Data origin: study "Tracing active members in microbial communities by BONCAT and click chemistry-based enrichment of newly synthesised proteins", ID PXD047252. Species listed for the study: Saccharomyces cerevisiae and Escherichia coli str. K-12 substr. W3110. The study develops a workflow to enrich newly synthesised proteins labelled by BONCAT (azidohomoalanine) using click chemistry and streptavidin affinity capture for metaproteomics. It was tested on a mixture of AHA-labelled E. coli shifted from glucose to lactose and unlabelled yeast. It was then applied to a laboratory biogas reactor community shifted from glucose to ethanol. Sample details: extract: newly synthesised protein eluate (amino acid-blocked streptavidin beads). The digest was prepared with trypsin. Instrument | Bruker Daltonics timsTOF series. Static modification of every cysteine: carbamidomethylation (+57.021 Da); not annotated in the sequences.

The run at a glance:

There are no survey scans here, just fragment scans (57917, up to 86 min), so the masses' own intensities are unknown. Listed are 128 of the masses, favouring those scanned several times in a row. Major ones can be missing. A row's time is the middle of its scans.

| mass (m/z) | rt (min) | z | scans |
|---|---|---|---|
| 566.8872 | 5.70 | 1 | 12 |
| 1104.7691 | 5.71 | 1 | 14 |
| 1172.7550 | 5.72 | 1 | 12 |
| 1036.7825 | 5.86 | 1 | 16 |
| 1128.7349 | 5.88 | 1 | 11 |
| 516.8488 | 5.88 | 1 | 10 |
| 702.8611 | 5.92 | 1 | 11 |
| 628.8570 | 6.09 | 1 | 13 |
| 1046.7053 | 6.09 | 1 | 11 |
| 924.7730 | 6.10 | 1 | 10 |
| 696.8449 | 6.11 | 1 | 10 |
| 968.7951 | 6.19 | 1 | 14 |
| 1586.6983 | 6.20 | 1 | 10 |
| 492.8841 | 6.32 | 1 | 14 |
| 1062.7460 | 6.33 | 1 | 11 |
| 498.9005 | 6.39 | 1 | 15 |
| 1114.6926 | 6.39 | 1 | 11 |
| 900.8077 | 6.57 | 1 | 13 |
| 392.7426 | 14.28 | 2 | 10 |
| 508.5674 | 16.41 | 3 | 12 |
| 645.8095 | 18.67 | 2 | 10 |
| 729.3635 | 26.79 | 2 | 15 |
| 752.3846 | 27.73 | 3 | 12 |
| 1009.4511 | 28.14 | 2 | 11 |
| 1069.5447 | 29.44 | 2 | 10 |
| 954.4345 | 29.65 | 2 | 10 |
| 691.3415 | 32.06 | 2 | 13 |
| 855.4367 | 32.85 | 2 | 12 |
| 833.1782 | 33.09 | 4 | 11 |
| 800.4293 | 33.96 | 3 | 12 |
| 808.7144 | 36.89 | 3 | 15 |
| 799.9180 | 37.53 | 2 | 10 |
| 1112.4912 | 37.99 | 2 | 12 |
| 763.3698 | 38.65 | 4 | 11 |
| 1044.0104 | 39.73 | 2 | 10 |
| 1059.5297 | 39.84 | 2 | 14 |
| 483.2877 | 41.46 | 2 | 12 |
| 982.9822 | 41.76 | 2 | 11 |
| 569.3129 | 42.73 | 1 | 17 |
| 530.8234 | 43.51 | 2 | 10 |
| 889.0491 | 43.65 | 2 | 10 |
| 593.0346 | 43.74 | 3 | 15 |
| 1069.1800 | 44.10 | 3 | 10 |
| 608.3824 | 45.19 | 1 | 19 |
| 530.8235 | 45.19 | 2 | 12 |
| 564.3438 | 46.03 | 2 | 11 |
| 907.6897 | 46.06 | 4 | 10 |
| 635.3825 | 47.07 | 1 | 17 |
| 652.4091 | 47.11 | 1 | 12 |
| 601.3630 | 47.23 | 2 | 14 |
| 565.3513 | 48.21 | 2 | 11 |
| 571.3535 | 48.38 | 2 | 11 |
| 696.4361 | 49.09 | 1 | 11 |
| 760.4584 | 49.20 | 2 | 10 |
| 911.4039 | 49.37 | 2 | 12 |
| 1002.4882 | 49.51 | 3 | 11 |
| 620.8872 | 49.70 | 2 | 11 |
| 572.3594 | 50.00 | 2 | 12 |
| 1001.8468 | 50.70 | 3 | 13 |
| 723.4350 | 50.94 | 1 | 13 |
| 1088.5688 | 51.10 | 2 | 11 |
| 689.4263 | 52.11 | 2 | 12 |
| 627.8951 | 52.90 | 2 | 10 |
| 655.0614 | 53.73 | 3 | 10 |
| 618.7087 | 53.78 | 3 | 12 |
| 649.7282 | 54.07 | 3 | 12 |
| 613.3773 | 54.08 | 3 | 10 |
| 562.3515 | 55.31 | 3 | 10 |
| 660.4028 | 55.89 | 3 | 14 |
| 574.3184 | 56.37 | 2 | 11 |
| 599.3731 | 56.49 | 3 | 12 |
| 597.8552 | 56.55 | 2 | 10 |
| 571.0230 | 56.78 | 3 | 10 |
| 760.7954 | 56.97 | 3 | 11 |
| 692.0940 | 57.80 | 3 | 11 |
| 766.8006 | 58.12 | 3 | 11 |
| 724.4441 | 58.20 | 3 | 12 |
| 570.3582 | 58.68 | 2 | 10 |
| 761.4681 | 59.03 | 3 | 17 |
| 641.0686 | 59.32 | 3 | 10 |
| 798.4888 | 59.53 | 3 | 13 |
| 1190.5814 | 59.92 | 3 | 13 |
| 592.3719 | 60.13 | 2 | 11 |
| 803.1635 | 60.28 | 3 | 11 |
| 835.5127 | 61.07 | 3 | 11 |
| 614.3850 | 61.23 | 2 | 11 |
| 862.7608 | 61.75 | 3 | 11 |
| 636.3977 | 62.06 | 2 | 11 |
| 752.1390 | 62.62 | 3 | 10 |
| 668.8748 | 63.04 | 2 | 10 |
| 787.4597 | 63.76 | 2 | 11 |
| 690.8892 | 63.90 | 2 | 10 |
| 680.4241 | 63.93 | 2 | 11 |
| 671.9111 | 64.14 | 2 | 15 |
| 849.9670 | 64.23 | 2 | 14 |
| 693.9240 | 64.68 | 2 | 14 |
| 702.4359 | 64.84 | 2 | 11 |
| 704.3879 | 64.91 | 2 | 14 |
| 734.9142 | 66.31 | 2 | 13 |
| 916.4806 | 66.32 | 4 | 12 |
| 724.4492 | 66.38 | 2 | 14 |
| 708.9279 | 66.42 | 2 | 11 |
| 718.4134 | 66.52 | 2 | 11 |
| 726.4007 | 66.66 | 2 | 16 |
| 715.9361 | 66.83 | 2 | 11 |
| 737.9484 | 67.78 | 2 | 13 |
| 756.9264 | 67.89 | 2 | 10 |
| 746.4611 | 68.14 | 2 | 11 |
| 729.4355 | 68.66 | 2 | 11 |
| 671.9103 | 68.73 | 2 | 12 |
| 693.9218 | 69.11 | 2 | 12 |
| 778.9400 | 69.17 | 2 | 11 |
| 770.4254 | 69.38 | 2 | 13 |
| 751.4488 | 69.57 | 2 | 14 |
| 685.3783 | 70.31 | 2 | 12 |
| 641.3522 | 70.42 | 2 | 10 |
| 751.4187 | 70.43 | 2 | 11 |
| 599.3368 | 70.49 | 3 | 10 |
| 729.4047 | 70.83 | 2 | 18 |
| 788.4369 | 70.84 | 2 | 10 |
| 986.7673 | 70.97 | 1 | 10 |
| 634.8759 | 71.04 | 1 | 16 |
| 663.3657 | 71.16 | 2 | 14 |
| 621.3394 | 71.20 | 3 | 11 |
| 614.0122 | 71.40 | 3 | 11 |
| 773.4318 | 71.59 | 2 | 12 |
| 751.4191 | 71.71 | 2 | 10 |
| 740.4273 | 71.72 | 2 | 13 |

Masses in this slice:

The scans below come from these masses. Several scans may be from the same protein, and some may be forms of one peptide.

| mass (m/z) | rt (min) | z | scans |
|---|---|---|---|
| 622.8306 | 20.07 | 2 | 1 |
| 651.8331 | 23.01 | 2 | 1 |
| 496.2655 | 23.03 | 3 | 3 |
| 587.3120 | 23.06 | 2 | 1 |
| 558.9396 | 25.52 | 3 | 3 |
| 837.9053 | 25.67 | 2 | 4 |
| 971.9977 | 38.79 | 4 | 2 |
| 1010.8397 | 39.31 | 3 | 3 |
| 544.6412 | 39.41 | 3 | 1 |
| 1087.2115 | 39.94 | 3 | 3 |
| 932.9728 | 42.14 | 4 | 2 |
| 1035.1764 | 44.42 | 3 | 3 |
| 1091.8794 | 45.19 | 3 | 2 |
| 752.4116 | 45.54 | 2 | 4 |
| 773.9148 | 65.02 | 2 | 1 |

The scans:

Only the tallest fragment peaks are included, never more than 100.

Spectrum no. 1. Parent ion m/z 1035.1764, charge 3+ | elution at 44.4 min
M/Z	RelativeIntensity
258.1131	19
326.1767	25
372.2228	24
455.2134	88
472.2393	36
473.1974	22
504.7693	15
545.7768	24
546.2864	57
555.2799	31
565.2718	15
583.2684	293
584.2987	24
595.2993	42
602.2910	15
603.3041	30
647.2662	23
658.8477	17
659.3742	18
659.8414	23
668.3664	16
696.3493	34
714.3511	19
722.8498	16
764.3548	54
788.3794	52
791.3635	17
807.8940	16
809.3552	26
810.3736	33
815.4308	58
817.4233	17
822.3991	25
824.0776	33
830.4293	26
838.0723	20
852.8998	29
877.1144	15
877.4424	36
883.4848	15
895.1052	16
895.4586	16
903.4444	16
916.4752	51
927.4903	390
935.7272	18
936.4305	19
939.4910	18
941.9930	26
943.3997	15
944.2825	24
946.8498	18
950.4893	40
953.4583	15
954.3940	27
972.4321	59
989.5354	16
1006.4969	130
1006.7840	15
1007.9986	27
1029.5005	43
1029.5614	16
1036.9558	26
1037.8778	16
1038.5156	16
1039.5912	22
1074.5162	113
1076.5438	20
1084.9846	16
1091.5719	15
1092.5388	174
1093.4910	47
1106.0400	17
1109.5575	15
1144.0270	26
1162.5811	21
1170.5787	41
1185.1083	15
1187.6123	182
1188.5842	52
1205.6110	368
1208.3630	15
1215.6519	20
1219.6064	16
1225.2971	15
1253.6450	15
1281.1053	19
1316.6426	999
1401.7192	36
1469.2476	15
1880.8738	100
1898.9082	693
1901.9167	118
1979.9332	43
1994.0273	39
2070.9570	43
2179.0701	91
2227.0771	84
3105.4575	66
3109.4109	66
Assignment: AGTGISNYINTIPVEEQPEYPGNLELER (90%)
Assigned peaks: 455.21 -> PVEE internal, 545.78 -> y9 2+, 546.29 -> y4, 583.27 -> PVEEQ internal, 659.37 -> y5, 714.35 -> y12-NH3 2+, 722.85 -> y12 2+, 764.35 -> b8, 830.43 -> y7, 877.44 -> b9, 927.49 -> y8, 1006.50 -> y17 2+, 1029.50 -> prec-NH3 3+, 1074.52 -> b11-H2O, 1092.54 -> b11, 1170.58 -> y20 2+, 1187.61 -> b12-H2O, 1188.58 -> b12-NH3, 1205.61 -> b12, 1219.61 -> y10, 1316.64 -> y11, 1401.72 -> b14, 1880.87 -> y16-H2O, 1898.91 -> y16, 2227.08 -> y19

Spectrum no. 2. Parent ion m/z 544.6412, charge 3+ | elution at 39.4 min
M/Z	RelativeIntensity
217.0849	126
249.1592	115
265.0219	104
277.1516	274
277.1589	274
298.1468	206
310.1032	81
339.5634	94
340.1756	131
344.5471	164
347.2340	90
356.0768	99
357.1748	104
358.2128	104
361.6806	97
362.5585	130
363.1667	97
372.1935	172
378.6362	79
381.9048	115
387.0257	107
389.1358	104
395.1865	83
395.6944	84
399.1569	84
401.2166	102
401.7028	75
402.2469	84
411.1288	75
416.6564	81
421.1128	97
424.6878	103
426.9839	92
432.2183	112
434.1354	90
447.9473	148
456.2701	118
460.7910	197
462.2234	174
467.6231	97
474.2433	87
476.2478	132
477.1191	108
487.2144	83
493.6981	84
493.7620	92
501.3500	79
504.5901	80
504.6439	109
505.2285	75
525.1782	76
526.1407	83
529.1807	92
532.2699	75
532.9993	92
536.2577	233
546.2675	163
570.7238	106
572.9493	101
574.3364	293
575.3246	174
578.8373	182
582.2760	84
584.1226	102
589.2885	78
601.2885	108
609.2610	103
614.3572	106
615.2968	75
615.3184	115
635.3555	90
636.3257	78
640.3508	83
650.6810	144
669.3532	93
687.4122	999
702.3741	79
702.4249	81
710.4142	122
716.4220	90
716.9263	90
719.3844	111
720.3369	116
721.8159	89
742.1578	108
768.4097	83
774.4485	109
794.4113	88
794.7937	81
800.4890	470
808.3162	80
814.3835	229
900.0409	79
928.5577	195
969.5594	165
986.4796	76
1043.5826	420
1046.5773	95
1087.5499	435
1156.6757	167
Assignment: AQYLIDQLLAEARK (99%)
Assigned peaks: 357.17 -> IDQ internal, 363.17 -> b3, 456.27 -> y8-NH3 2+, 476.25 -> b4, 574.34 -> y5, 578.84 -> y10 2+, 687.41 -> y6, 800.49 -> y7, 928.56 -> y8, 1043.58 -> y9, 1156.68 -> y10

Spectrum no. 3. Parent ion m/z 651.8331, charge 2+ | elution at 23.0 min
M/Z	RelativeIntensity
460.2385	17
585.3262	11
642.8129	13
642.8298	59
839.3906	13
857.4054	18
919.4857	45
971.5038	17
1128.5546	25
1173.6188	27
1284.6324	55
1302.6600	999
Assignment: ESVIREEGVER (90%)
Assigned peaks: 585.33 -> b5, 642.83 -> prec-H2O 2+, 857.41 -> y7-NH3, 1128.55 -> b10, 1173.62 -> y10, 1302.66 -> prec

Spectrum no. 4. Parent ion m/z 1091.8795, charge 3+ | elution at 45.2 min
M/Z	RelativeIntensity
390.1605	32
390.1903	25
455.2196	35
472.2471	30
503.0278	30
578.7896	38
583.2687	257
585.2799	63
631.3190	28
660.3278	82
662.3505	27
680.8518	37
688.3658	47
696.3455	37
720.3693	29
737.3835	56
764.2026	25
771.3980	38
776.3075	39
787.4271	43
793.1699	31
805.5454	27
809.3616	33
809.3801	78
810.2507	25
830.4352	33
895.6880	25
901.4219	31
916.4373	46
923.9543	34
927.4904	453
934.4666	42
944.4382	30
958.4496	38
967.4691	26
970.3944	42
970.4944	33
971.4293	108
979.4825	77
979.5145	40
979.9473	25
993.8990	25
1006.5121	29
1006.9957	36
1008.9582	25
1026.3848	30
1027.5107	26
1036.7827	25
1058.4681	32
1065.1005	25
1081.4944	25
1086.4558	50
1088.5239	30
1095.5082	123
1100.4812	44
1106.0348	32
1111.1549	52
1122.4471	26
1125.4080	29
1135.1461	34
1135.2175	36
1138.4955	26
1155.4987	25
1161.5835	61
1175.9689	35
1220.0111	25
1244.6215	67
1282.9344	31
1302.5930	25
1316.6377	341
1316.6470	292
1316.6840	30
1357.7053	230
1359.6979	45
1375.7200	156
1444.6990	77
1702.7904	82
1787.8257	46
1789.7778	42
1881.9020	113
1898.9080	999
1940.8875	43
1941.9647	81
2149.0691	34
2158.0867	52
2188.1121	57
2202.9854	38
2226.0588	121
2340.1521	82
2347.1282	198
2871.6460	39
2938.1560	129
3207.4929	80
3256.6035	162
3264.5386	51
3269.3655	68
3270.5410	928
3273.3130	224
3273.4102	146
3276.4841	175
Compared with scan 1, this peptide measures about 170.11 Da heavier. The peaks in common include that scan's y7, y8, y11, y16 and y17 2+. Shifted by that mass: that scan's b8 to 934.47 (b10 here), b12 to 1375.72 (b14 here).
Assignment: VAAGTGISNYINTIPVEEQPEYPGNLELER (90%)
Assigned peaks: 583.27 -> PVEEQ internal, 771.40 -> b9, 830.44 -> y7, 901.42 -> y15 2+, 916.44 -> b10-H2O, 927.49 -> y8, 934.47 -> b10, 1006.51 -> y17 2+, 1161.58 -> b12, 1244.62 -> b13-H2O, 1316.65 -> y11, 1357.71 -> b14-H2O, 1375.72 -> b14, 1444.70 -> y12, 1702.79 -> y14, 1881.90 -> y16-NH3, 1898.91 -> y16, 2340.15 -> y20, 2347.13 -> b22

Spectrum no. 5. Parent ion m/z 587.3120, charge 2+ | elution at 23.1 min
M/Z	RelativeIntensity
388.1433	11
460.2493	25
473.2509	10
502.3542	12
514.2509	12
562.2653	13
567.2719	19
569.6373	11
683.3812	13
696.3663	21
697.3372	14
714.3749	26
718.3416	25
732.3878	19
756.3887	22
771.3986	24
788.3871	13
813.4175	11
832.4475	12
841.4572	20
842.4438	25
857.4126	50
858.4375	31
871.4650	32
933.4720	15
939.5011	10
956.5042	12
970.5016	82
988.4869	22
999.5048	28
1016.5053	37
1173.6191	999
Assignment: SVIREEGVER (90%)
Assigned peaks: 460.25 -> y4, 696.37 -> b6-H2O, 714.37 -> b6, 771.40 -> b7, 857.41 -> y7-NH3, 999.50 -> b9, 1173.62 -> prec

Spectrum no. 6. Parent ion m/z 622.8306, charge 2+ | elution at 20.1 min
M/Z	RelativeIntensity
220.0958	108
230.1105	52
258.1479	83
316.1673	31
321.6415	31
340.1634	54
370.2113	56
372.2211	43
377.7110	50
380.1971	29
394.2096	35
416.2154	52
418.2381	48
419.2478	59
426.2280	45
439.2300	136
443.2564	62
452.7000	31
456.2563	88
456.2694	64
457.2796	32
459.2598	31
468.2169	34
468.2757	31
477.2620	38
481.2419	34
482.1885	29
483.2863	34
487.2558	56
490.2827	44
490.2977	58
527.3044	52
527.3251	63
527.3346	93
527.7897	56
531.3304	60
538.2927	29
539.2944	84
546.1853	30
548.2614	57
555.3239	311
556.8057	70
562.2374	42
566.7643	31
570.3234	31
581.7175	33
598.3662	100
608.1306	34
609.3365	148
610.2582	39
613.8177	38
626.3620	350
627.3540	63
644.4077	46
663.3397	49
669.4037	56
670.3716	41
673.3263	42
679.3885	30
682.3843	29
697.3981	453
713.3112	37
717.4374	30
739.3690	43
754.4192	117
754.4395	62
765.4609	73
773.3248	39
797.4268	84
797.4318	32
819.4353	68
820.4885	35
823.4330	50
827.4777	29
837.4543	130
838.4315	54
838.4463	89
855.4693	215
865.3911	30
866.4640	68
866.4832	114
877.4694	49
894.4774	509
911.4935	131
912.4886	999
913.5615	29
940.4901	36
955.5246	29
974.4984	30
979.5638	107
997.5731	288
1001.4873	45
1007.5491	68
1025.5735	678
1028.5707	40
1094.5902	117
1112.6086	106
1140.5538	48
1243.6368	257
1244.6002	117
Assignment: KGGVNVAAGTGISN (99%)
Assigned peaks: 377.71 -> b9 2+, 439.23 -> b5-NH3, 456.26 -> b5, 538.29 -> b6-NH3, 548.26 -> y6, 555.32 -> b6, 556.81 -> b13 2+, 598.37 -> a7, 609.34 -> b7-NH3, 626.36 -> b7, 669.40 -> a8, 679.39 -> b8-H2O, 697.40 -> b8, 754.42 -> b9, 827.48 -> a10, 837.45 -> b10-H2O, 838.45 -> b10-NH3, 855.47 -> b10, 894.48 -> b11-H2O, 912.49 -> b11, 997.57 -> a12, 1025.57 -> b12, 1094.59 -> b13-H2O, 1112.61 -> b13

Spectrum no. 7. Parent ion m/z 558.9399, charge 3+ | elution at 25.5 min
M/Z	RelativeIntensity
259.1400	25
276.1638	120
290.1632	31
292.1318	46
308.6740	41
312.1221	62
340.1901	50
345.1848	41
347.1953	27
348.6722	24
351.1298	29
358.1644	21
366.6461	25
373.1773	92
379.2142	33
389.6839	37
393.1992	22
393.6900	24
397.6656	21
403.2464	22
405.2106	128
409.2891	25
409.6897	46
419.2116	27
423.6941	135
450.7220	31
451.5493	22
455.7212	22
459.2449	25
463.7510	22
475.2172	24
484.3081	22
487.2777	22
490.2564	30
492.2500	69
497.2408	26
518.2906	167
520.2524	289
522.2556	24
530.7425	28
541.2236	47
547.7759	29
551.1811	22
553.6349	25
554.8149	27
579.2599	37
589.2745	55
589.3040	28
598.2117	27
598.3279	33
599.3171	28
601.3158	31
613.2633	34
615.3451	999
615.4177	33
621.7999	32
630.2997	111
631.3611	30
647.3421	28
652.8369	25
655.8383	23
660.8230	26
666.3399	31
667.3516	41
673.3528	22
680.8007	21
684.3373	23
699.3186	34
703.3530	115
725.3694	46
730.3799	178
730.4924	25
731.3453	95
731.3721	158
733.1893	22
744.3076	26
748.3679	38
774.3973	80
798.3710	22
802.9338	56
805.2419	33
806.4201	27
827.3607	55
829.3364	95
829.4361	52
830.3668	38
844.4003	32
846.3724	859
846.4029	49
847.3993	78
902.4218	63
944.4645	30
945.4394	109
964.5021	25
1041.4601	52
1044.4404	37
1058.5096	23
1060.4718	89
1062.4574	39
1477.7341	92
Assignment: SERFPNDVDPIETR (99%)
Assigned peaks: 259.14 -> y2-NH3, 276.16 -> y2, 345.18 -> a3, 373.18 -> b3, 405.21 -> y3, 423.69 -> b7 2+, 518.29 -> y4, 520.25 -> b4, 530.74 -> b9 2+, 541.22 -> PNDVD internal, 579.26 -> b10 2+, 598.33 -> y5-NH3, 615.35 -> y5, 703.35 -> a6, 730.38 -> y6, 731.35 -> b6, 829.34 -> b7-NH3, 829.44 -> y7, 846.37 -> b7, 944.46 -> y8, 945.44 -> b8, 1058.51 -> y9, 1060.47 -> b9

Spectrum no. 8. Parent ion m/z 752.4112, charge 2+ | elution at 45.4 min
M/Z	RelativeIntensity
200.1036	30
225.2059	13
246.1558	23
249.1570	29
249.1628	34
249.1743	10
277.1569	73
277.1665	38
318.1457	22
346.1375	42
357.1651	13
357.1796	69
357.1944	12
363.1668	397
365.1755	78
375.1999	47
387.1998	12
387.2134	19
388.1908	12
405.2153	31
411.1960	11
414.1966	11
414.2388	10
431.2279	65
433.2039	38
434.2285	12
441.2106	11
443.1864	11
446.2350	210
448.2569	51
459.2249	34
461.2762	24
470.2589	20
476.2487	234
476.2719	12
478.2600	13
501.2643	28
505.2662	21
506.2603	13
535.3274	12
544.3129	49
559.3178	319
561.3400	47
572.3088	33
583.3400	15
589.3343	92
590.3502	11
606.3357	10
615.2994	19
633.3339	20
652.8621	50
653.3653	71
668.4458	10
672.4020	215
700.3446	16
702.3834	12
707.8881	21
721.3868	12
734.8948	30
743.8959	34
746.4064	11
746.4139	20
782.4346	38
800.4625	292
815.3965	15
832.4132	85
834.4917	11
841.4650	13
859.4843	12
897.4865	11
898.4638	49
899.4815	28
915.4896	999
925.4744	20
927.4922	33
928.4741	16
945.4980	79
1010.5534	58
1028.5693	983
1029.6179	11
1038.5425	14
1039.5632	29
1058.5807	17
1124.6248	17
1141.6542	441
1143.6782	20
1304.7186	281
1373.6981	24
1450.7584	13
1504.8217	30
Against scan 2, this peptide measures about 128.09 Da lighter. Shared peaks include scan 2's b3 and b4. Shifted by that mass: scan 2's y5 to 446.24 (y4 here), y6 to 559.32 (y5 here), y7 to 672.40 (y6 here), y8 to 800.46 (y7 here), y9 to 915.49 (y8 here).
Assignment: AQYLIDQLLAEAR (99%)
Assigned peaks: 200.10 -> b2, 246.16 -> y2, 346.14 -> b3-NH3, 363.17 -> b3, 375.20 -> y3, 405.22 -> QYL internal, 446.24 -> y4, 448.26 -> a4, 459.22 -> b4-NH3, 470.26 -> LIDQ internal, 476.25 -> b4, 505.27 -> YLID internal, 559.32 -> y5, 561.34 -> a5, 572.31 -> b5-NH3, 589.33 -> b5, 652.86 -> y11 2+, 653.37 -> y11 2+ M+1, 672.40 -> y6, 707.89 -> y12-H2O 2+, 743.90 -> prec-NH3 2+, 800.46 -> y7, 815.40 -> b7-NH3, 832.41 -> b7, 897.49 -> y8-H2O, 898.46 -> y8-NH3, 915.49 -> y8, 927.49 -> b8-H2O, 928.47 -> b8-NH3, 945.50 -> b8, 1010.55 -> y9-H2O, 1028.57 -> y9, 1058.58 -> b9, 1124.62 -> y10-NH3, 1141.65 -> y10, 1304.72 -> y11

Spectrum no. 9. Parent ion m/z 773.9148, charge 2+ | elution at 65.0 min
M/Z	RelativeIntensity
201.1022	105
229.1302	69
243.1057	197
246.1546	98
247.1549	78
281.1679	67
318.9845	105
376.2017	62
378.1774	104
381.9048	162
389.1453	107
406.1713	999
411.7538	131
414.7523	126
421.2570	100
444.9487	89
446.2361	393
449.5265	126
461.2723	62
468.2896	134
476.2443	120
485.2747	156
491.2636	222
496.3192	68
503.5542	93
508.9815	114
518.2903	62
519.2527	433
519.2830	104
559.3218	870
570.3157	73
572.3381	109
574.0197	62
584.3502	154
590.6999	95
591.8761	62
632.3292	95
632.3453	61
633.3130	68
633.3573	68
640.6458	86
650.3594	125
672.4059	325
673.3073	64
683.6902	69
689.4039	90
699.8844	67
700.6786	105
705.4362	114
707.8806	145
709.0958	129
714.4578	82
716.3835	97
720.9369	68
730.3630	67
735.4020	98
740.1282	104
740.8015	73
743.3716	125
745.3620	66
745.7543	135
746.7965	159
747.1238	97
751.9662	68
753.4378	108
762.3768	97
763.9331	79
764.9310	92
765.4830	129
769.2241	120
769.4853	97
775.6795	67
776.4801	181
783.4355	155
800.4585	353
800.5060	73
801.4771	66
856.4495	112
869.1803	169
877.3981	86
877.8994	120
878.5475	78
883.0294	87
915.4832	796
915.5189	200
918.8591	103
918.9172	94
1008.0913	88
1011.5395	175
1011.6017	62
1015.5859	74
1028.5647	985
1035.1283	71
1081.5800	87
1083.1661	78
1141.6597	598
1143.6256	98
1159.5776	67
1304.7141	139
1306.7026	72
Against scan 8, the neutral mass is about 43.01 Da heavier. Shared peaks include scan 8's y4, y5, y6, y7, y8, y9, y10 and y11. Shifted by that mass: that scan's b2 to 243.11, b3 to 406.17, b4 to 519.25, b5 to 632.35.
Assignment: [+43.0058]-AQYLIDQLLAEAR (90%)
Assigned peaks: 229.13 -> y2-NH3, 243.11 -> b2, 246.15 -> y2, 378.18 -> a3, 389.15 -> b3-NH3, 406.17 -> b3, 446.24 -> y4, 519.25 -> b4, 559.32 -> y5, 632.35 -> b5, 672.41 -> y6, 707.88 -> y12-H2O 2+, 783.44 -> y7-NH3, 800.46 -> y7, 915.48 -> y8, 1011.54 -> y9-NH3, 1028.56 -> y9, 1141.66 -> y10, 1304.71 -> y11

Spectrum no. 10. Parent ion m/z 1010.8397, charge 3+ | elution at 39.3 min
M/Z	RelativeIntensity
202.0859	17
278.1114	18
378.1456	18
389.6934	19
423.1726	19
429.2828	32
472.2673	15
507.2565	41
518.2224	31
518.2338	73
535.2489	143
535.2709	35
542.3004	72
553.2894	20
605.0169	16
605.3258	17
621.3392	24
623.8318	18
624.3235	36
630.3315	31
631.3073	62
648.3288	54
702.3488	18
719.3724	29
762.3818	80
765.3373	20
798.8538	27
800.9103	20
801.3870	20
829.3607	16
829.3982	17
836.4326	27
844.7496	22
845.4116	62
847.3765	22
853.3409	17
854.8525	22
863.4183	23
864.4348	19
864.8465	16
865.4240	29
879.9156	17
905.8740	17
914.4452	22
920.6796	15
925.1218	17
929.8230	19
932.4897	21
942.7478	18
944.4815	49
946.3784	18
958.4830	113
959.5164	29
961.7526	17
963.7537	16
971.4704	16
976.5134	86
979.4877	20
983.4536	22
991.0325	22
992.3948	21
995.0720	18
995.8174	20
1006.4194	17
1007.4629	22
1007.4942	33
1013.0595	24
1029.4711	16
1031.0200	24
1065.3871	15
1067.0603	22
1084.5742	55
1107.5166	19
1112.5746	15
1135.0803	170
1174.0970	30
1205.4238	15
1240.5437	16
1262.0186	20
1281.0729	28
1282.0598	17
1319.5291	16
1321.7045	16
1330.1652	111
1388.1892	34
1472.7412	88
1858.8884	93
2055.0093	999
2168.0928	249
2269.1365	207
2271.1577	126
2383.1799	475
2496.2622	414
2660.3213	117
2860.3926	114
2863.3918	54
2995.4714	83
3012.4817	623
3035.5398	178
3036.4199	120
Assignment: GISNYINTIPVEEQPEYPGNLELERR (99%)
Assigned peaks: 278.11 -> NY internal, 507.26 -> a5, 518.22 -> b5-NH3, 535.25 -> b5, 542.30 -> y9 2+, 623.83 -> y10 2+, 630.33 -> b6-H2O, 631.31 -> b6-NH3, 648.33 -> b6, 762.38 -> b7, 800.91 -> y13 2+, 845.41 -> b8-H2O, 863.42 -> b8, 865.42 -> y14 2+, 958.48 -> b9-H2O, 976.51 -> b9, 979.49 -> y16 2+, 1084.57 -> y18 2+, 1135.08 -> y19 2+, 1330.17 -> y22 2+, 1472.74 -> y12, 1858.89 -> y15, 2055.01 -> y17, 2168.09 -> y18, 2269.14 -> y19, 2383.18 -> y20, 2496.26 -> y21, 2860.39 -> y24

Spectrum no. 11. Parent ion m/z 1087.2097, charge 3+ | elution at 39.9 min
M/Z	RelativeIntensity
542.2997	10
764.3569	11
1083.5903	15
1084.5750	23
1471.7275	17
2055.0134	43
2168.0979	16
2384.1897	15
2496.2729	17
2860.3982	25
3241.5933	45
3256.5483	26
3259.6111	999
Compared with scan 1, the neutral mass is about 156.10 Da heavier. Shared peaks include that scan's b8. Shifted by that mass: that scan's y8 to 1083.59 (y9 here), y16 to 2055.01 (y17 here).
Assignment: AGTGISNYINTIPVEEQPEYPGNLELERR (60%); else none of these (40%)
Assigned peaks: 542.30 -> y9 2+, 764.36 -> b8, 1083.59 -> y9, 2055.01 -> y17, 2168.10 -> y18, 2496.27 -> y21, 2860.40 -> y24, 3259.61 -> prec

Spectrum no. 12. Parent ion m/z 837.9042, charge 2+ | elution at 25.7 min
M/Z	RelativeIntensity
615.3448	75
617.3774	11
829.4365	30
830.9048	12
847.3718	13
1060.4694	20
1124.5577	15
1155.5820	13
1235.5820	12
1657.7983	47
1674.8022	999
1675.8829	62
The same neutral mass as scan 7, at another charge and at about the same time. Recurring here: that scan's b9, y5 and y7.
Assignment: SERFPNDVDPIETR (60%); else none of these (40%)
Assigned peaks: 615.34 -> y5, 829.44 -> y7, 1060.47 -> b9, 1155.58 -> y10, 1674.80 -> prec

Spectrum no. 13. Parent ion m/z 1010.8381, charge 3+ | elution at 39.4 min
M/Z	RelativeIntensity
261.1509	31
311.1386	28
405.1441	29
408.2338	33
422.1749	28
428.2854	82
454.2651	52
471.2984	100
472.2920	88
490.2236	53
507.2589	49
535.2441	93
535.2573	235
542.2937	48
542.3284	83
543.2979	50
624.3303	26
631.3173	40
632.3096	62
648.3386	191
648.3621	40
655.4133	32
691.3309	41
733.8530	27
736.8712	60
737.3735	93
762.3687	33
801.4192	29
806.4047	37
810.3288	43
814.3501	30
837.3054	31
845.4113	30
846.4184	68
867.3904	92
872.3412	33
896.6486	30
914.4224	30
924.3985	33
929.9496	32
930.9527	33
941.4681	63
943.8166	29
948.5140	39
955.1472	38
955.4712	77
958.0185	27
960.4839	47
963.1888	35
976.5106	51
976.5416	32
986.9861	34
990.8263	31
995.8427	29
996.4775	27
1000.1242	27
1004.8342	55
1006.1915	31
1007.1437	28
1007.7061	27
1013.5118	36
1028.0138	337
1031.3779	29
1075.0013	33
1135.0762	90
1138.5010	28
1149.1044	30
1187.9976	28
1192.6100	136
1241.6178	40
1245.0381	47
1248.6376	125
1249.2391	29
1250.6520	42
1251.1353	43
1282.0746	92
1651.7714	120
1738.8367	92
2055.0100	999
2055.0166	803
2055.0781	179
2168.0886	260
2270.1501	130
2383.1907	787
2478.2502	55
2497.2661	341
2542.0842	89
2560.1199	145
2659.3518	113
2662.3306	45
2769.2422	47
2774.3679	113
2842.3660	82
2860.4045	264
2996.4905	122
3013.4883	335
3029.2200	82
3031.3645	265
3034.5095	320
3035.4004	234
Same precursor as scan 10 and at about the same time. Shared peaks include scan 10's b7, b9, y9 2+, y17, y18, y19 2+, y20 and y24.
Assignment: GISNYINTIPVEEQPEYPGNLELERR (90%)
Assigned peaks: 408.23 -> y6 2+, 507.26 -> a5, 535.26 -> b5, 542.29 -> y9 2+, 624.33 -> PGNLEL internal, 631.32 -> b6-NH3, 648.34 -> b6, 736.87 -> y12 2+, 737.37 -> y12 2+ M+1, 762.37 -> b7, 845.41 -> b8-H2O, 929.95 -> y15 2+, 948.51 -> a9, 976.51 -> b9, 1004.83 -> prec-H2O 3+, 1028.01 -> y17 2+, 1135.08 -> y19 2+, 1248.64 -> y21 2+, 2055.02 -> y17, 2168.09 -> y18, 2383.19 -> y20, 2478.25 -> y21-H2O, 2659.35 -> y22, 2842.37 -> y24-H2O, 2860.40 -> y24

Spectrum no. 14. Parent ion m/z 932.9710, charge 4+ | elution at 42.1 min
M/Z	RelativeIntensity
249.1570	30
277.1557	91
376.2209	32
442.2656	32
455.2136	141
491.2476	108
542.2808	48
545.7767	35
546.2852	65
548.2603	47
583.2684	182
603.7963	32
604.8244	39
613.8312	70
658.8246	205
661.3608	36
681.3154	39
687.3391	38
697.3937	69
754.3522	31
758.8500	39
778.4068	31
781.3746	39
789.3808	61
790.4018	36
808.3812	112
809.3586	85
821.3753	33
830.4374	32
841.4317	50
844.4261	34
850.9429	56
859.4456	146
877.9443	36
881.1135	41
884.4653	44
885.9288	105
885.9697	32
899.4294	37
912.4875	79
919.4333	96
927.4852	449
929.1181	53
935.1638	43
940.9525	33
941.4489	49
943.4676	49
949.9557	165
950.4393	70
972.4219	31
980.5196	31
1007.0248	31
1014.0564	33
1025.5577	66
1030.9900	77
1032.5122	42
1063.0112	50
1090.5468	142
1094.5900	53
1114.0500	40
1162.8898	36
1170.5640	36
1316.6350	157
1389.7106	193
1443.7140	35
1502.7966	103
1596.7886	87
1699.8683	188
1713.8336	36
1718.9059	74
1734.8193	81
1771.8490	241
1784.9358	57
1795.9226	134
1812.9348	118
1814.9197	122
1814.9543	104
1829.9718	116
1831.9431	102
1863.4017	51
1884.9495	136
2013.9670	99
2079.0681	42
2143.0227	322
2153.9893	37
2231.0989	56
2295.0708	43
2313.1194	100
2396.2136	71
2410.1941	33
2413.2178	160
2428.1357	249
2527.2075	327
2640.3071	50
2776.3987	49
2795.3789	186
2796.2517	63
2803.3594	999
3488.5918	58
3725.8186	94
Compared with scan 4, the neutral mass is about 455.24 Da heavier. Shared peaks include that scan's y7, y8 and y11. Shifted by that mass: that scan's b10 to 1389.71 (b15 here).
Assignment: KGGVNVAAGTGISNYINTIPVEEQPEYPGNLELER (90%)
Assigned peaks: 442.27 -> INTI internal, 455.21 -> PVEE internal, 545.78 -> y9 2+, 546.29 -> y4, 583.27 -> PVEEQ internal, 604.82 -> b14-H2O 2+, 613.83 -> b14 2+, 658.82 -> y11 2+, 697.39 -> b8, 830.44 -> y7, 850.94 -> b18-NH3 2+, 859.45 -> b18 2+, 912.49 -> b11, 927.49 -> y8, 940.95 -> y16-H2O 2+, 941.45 -> y16-NH3 2+, 949.96 -> y16 2+, 1014.06 -> b21 2+, 1025.56 -> b12, 1090.55 -> y9, 1094.59 -> b13-H2O, 1114.05 -> y19 2+, 1316.64 -> y11, 1389.71 -> b15, 1502.80 -> b16, 1699.87 -> b18-H2O, 1812.93 -> b19-H2O, 2396.21 -> b24-NH3, 2413.22 -> b24

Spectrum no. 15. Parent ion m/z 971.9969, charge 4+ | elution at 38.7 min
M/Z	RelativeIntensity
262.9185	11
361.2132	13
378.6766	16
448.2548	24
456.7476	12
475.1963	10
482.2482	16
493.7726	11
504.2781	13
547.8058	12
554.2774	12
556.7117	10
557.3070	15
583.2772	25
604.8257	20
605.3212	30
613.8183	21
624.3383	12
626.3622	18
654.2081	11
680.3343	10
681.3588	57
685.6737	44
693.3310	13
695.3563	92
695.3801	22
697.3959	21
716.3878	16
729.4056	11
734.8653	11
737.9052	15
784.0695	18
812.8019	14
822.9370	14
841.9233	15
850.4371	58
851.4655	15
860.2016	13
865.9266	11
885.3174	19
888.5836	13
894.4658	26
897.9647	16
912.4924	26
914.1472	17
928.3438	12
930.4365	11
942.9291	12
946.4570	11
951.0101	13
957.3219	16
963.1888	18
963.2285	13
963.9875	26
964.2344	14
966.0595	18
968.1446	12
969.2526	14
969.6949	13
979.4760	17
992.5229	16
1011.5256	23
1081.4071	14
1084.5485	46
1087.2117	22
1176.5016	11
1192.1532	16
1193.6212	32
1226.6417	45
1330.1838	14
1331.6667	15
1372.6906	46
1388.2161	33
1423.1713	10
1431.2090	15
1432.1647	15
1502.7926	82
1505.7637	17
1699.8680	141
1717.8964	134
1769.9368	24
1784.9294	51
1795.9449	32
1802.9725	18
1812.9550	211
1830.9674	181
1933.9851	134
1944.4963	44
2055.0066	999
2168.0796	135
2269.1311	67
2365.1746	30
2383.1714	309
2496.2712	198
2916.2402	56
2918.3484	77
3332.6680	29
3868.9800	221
Relative to scan 14, this peptide measures about 156.10 Da heavier. The peaks in common include that scan's b8, b11, b14 2+ and b16.
Assignment: KGGVNVAAGTGISNYINTIPVEEQPEYPGNLELERR (90%)
Assigned peaks: 456.75 -> b11 2+, 493.77 -> y8 2+, 504.28 -> b12-H2O 2+, 547.81 -> b13-H2O 2+, 604.83 -> b14-H2O 2+, 605.32 -> b14-NH3 2+, 613.82 -> b14 2+, 626.36 -> b7, 685.67 -> y17 3+, 695.36 -> b15 2+, 697.40 -> b8, 850.44 -> b18-H2O 2+, 894.47 -> b11-H2O, 912.49 -> b11, 979.48 -> y16 2+, 1084.55 -> y18 2+, 1087.21 -> y29 3+, 1226.64 -> b14, 1330.18 -> y22 2+, 1372.69 -> b15-NH3, 1502.79 -> b16, 1699.87 -> b18-H2O, 1717.90 -> b18, 1802.97 -> a19, 1812.96 -> b19-H2O, 1830.97 -> b19, 2055.01 -> y17, 2168.08 -> y18, 2269.13 -> y19, 2365.17 -> y20-H2O, 2383.17 -> y20, 2496.27 -> y21

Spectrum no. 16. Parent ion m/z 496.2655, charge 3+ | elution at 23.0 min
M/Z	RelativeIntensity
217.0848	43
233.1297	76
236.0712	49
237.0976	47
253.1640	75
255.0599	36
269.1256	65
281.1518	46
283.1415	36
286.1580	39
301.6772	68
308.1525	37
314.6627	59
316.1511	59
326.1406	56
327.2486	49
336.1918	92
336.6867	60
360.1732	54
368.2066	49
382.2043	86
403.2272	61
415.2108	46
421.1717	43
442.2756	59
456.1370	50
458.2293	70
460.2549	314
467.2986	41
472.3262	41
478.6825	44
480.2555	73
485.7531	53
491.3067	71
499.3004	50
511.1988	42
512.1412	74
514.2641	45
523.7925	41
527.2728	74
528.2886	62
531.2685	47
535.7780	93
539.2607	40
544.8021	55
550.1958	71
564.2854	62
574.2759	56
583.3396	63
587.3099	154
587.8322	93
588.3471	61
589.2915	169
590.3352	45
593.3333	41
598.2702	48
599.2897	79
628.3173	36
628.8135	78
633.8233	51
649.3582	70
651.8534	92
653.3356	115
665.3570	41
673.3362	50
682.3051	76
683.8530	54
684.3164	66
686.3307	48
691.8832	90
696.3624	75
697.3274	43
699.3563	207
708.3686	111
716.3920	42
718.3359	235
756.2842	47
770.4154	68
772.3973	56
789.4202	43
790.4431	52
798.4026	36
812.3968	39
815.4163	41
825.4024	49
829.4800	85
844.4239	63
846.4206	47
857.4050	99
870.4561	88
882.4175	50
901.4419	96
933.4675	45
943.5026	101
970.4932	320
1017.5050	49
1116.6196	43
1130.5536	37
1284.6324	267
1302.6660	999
Assignment: AIESVIREEGVER (99%)
Assigned peaks: 316.15 -> ESV internal, 403.23 -> y3, 460.25 -> y4, 485.75 -> y8-NH3 2+, 587.31 -> y10 2+, 589.29 -> y5, 708.37 -> y12 2+, 718.34 -> y6, 857.41 -> y7-NH3, 970.49 -> y8-NH3, 1284.63 -> y11-H2O, 1302.67 -> y11

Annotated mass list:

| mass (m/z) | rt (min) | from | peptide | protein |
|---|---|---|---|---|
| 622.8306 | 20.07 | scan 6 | KGGVNVAAGTGISN | aceE |
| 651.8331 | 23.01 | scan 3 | ESVIREEGVER | aceE |
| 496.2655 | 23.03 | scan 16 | AIESVIREEGVER | aceE |
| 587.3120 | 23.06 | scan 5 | SVIREEGVER | aceE |
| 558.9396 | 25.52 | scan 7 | SERFPNDVDPIETR | aceE |
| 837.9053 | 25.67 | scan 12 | SERFPNDVDPIETR (uncertain) | aceE, if the peptide is right |
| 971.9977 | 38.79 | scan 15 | KGGVNVAAGTGISNYINTIPVEEQPEYPGNLELERR | aceE |
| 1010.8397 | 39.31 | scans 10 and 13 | GISNYINTIPVEEQPEYPGNLELERR | aceE |
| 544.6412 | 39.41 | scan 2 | AQYLIDQLLAEARK | aceE |
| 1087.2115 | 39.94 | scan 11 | AGTGISNYINTIPVEEQPEYPGNLELERR (uncertain) | aceE, if the peptide is right |
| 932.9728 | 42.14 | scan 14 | KGGVNVAAGTGISNYINTIPVEEQPEYPGNLELER | aceE |
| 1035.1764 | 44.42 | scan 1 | AGTGISNYINTIPVEEQPEYPGNLELER | aceE |
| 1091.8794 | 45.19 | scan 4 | VAAGTGISNYINTIPVEEQPEYPGNLELER | aceE |
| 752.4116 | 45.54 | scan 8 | AQYLIDQLLAEAR | aceE |
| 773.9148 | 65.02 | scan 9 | [+43.0058]-AQYLIDQLLAEAR | aceE |

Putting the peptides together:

- Scans 1, 2, 3, 4, 5, 6, 7, 8, 9, 10, 13, 14, 15 and 16: 12 peptides of Pyruvate dehydrogenase E1 component (aceE, P0AFG9). These scans cover residues 2-15 and 20-81 of its 887 residues. Scans 11 and 12 may belong here too.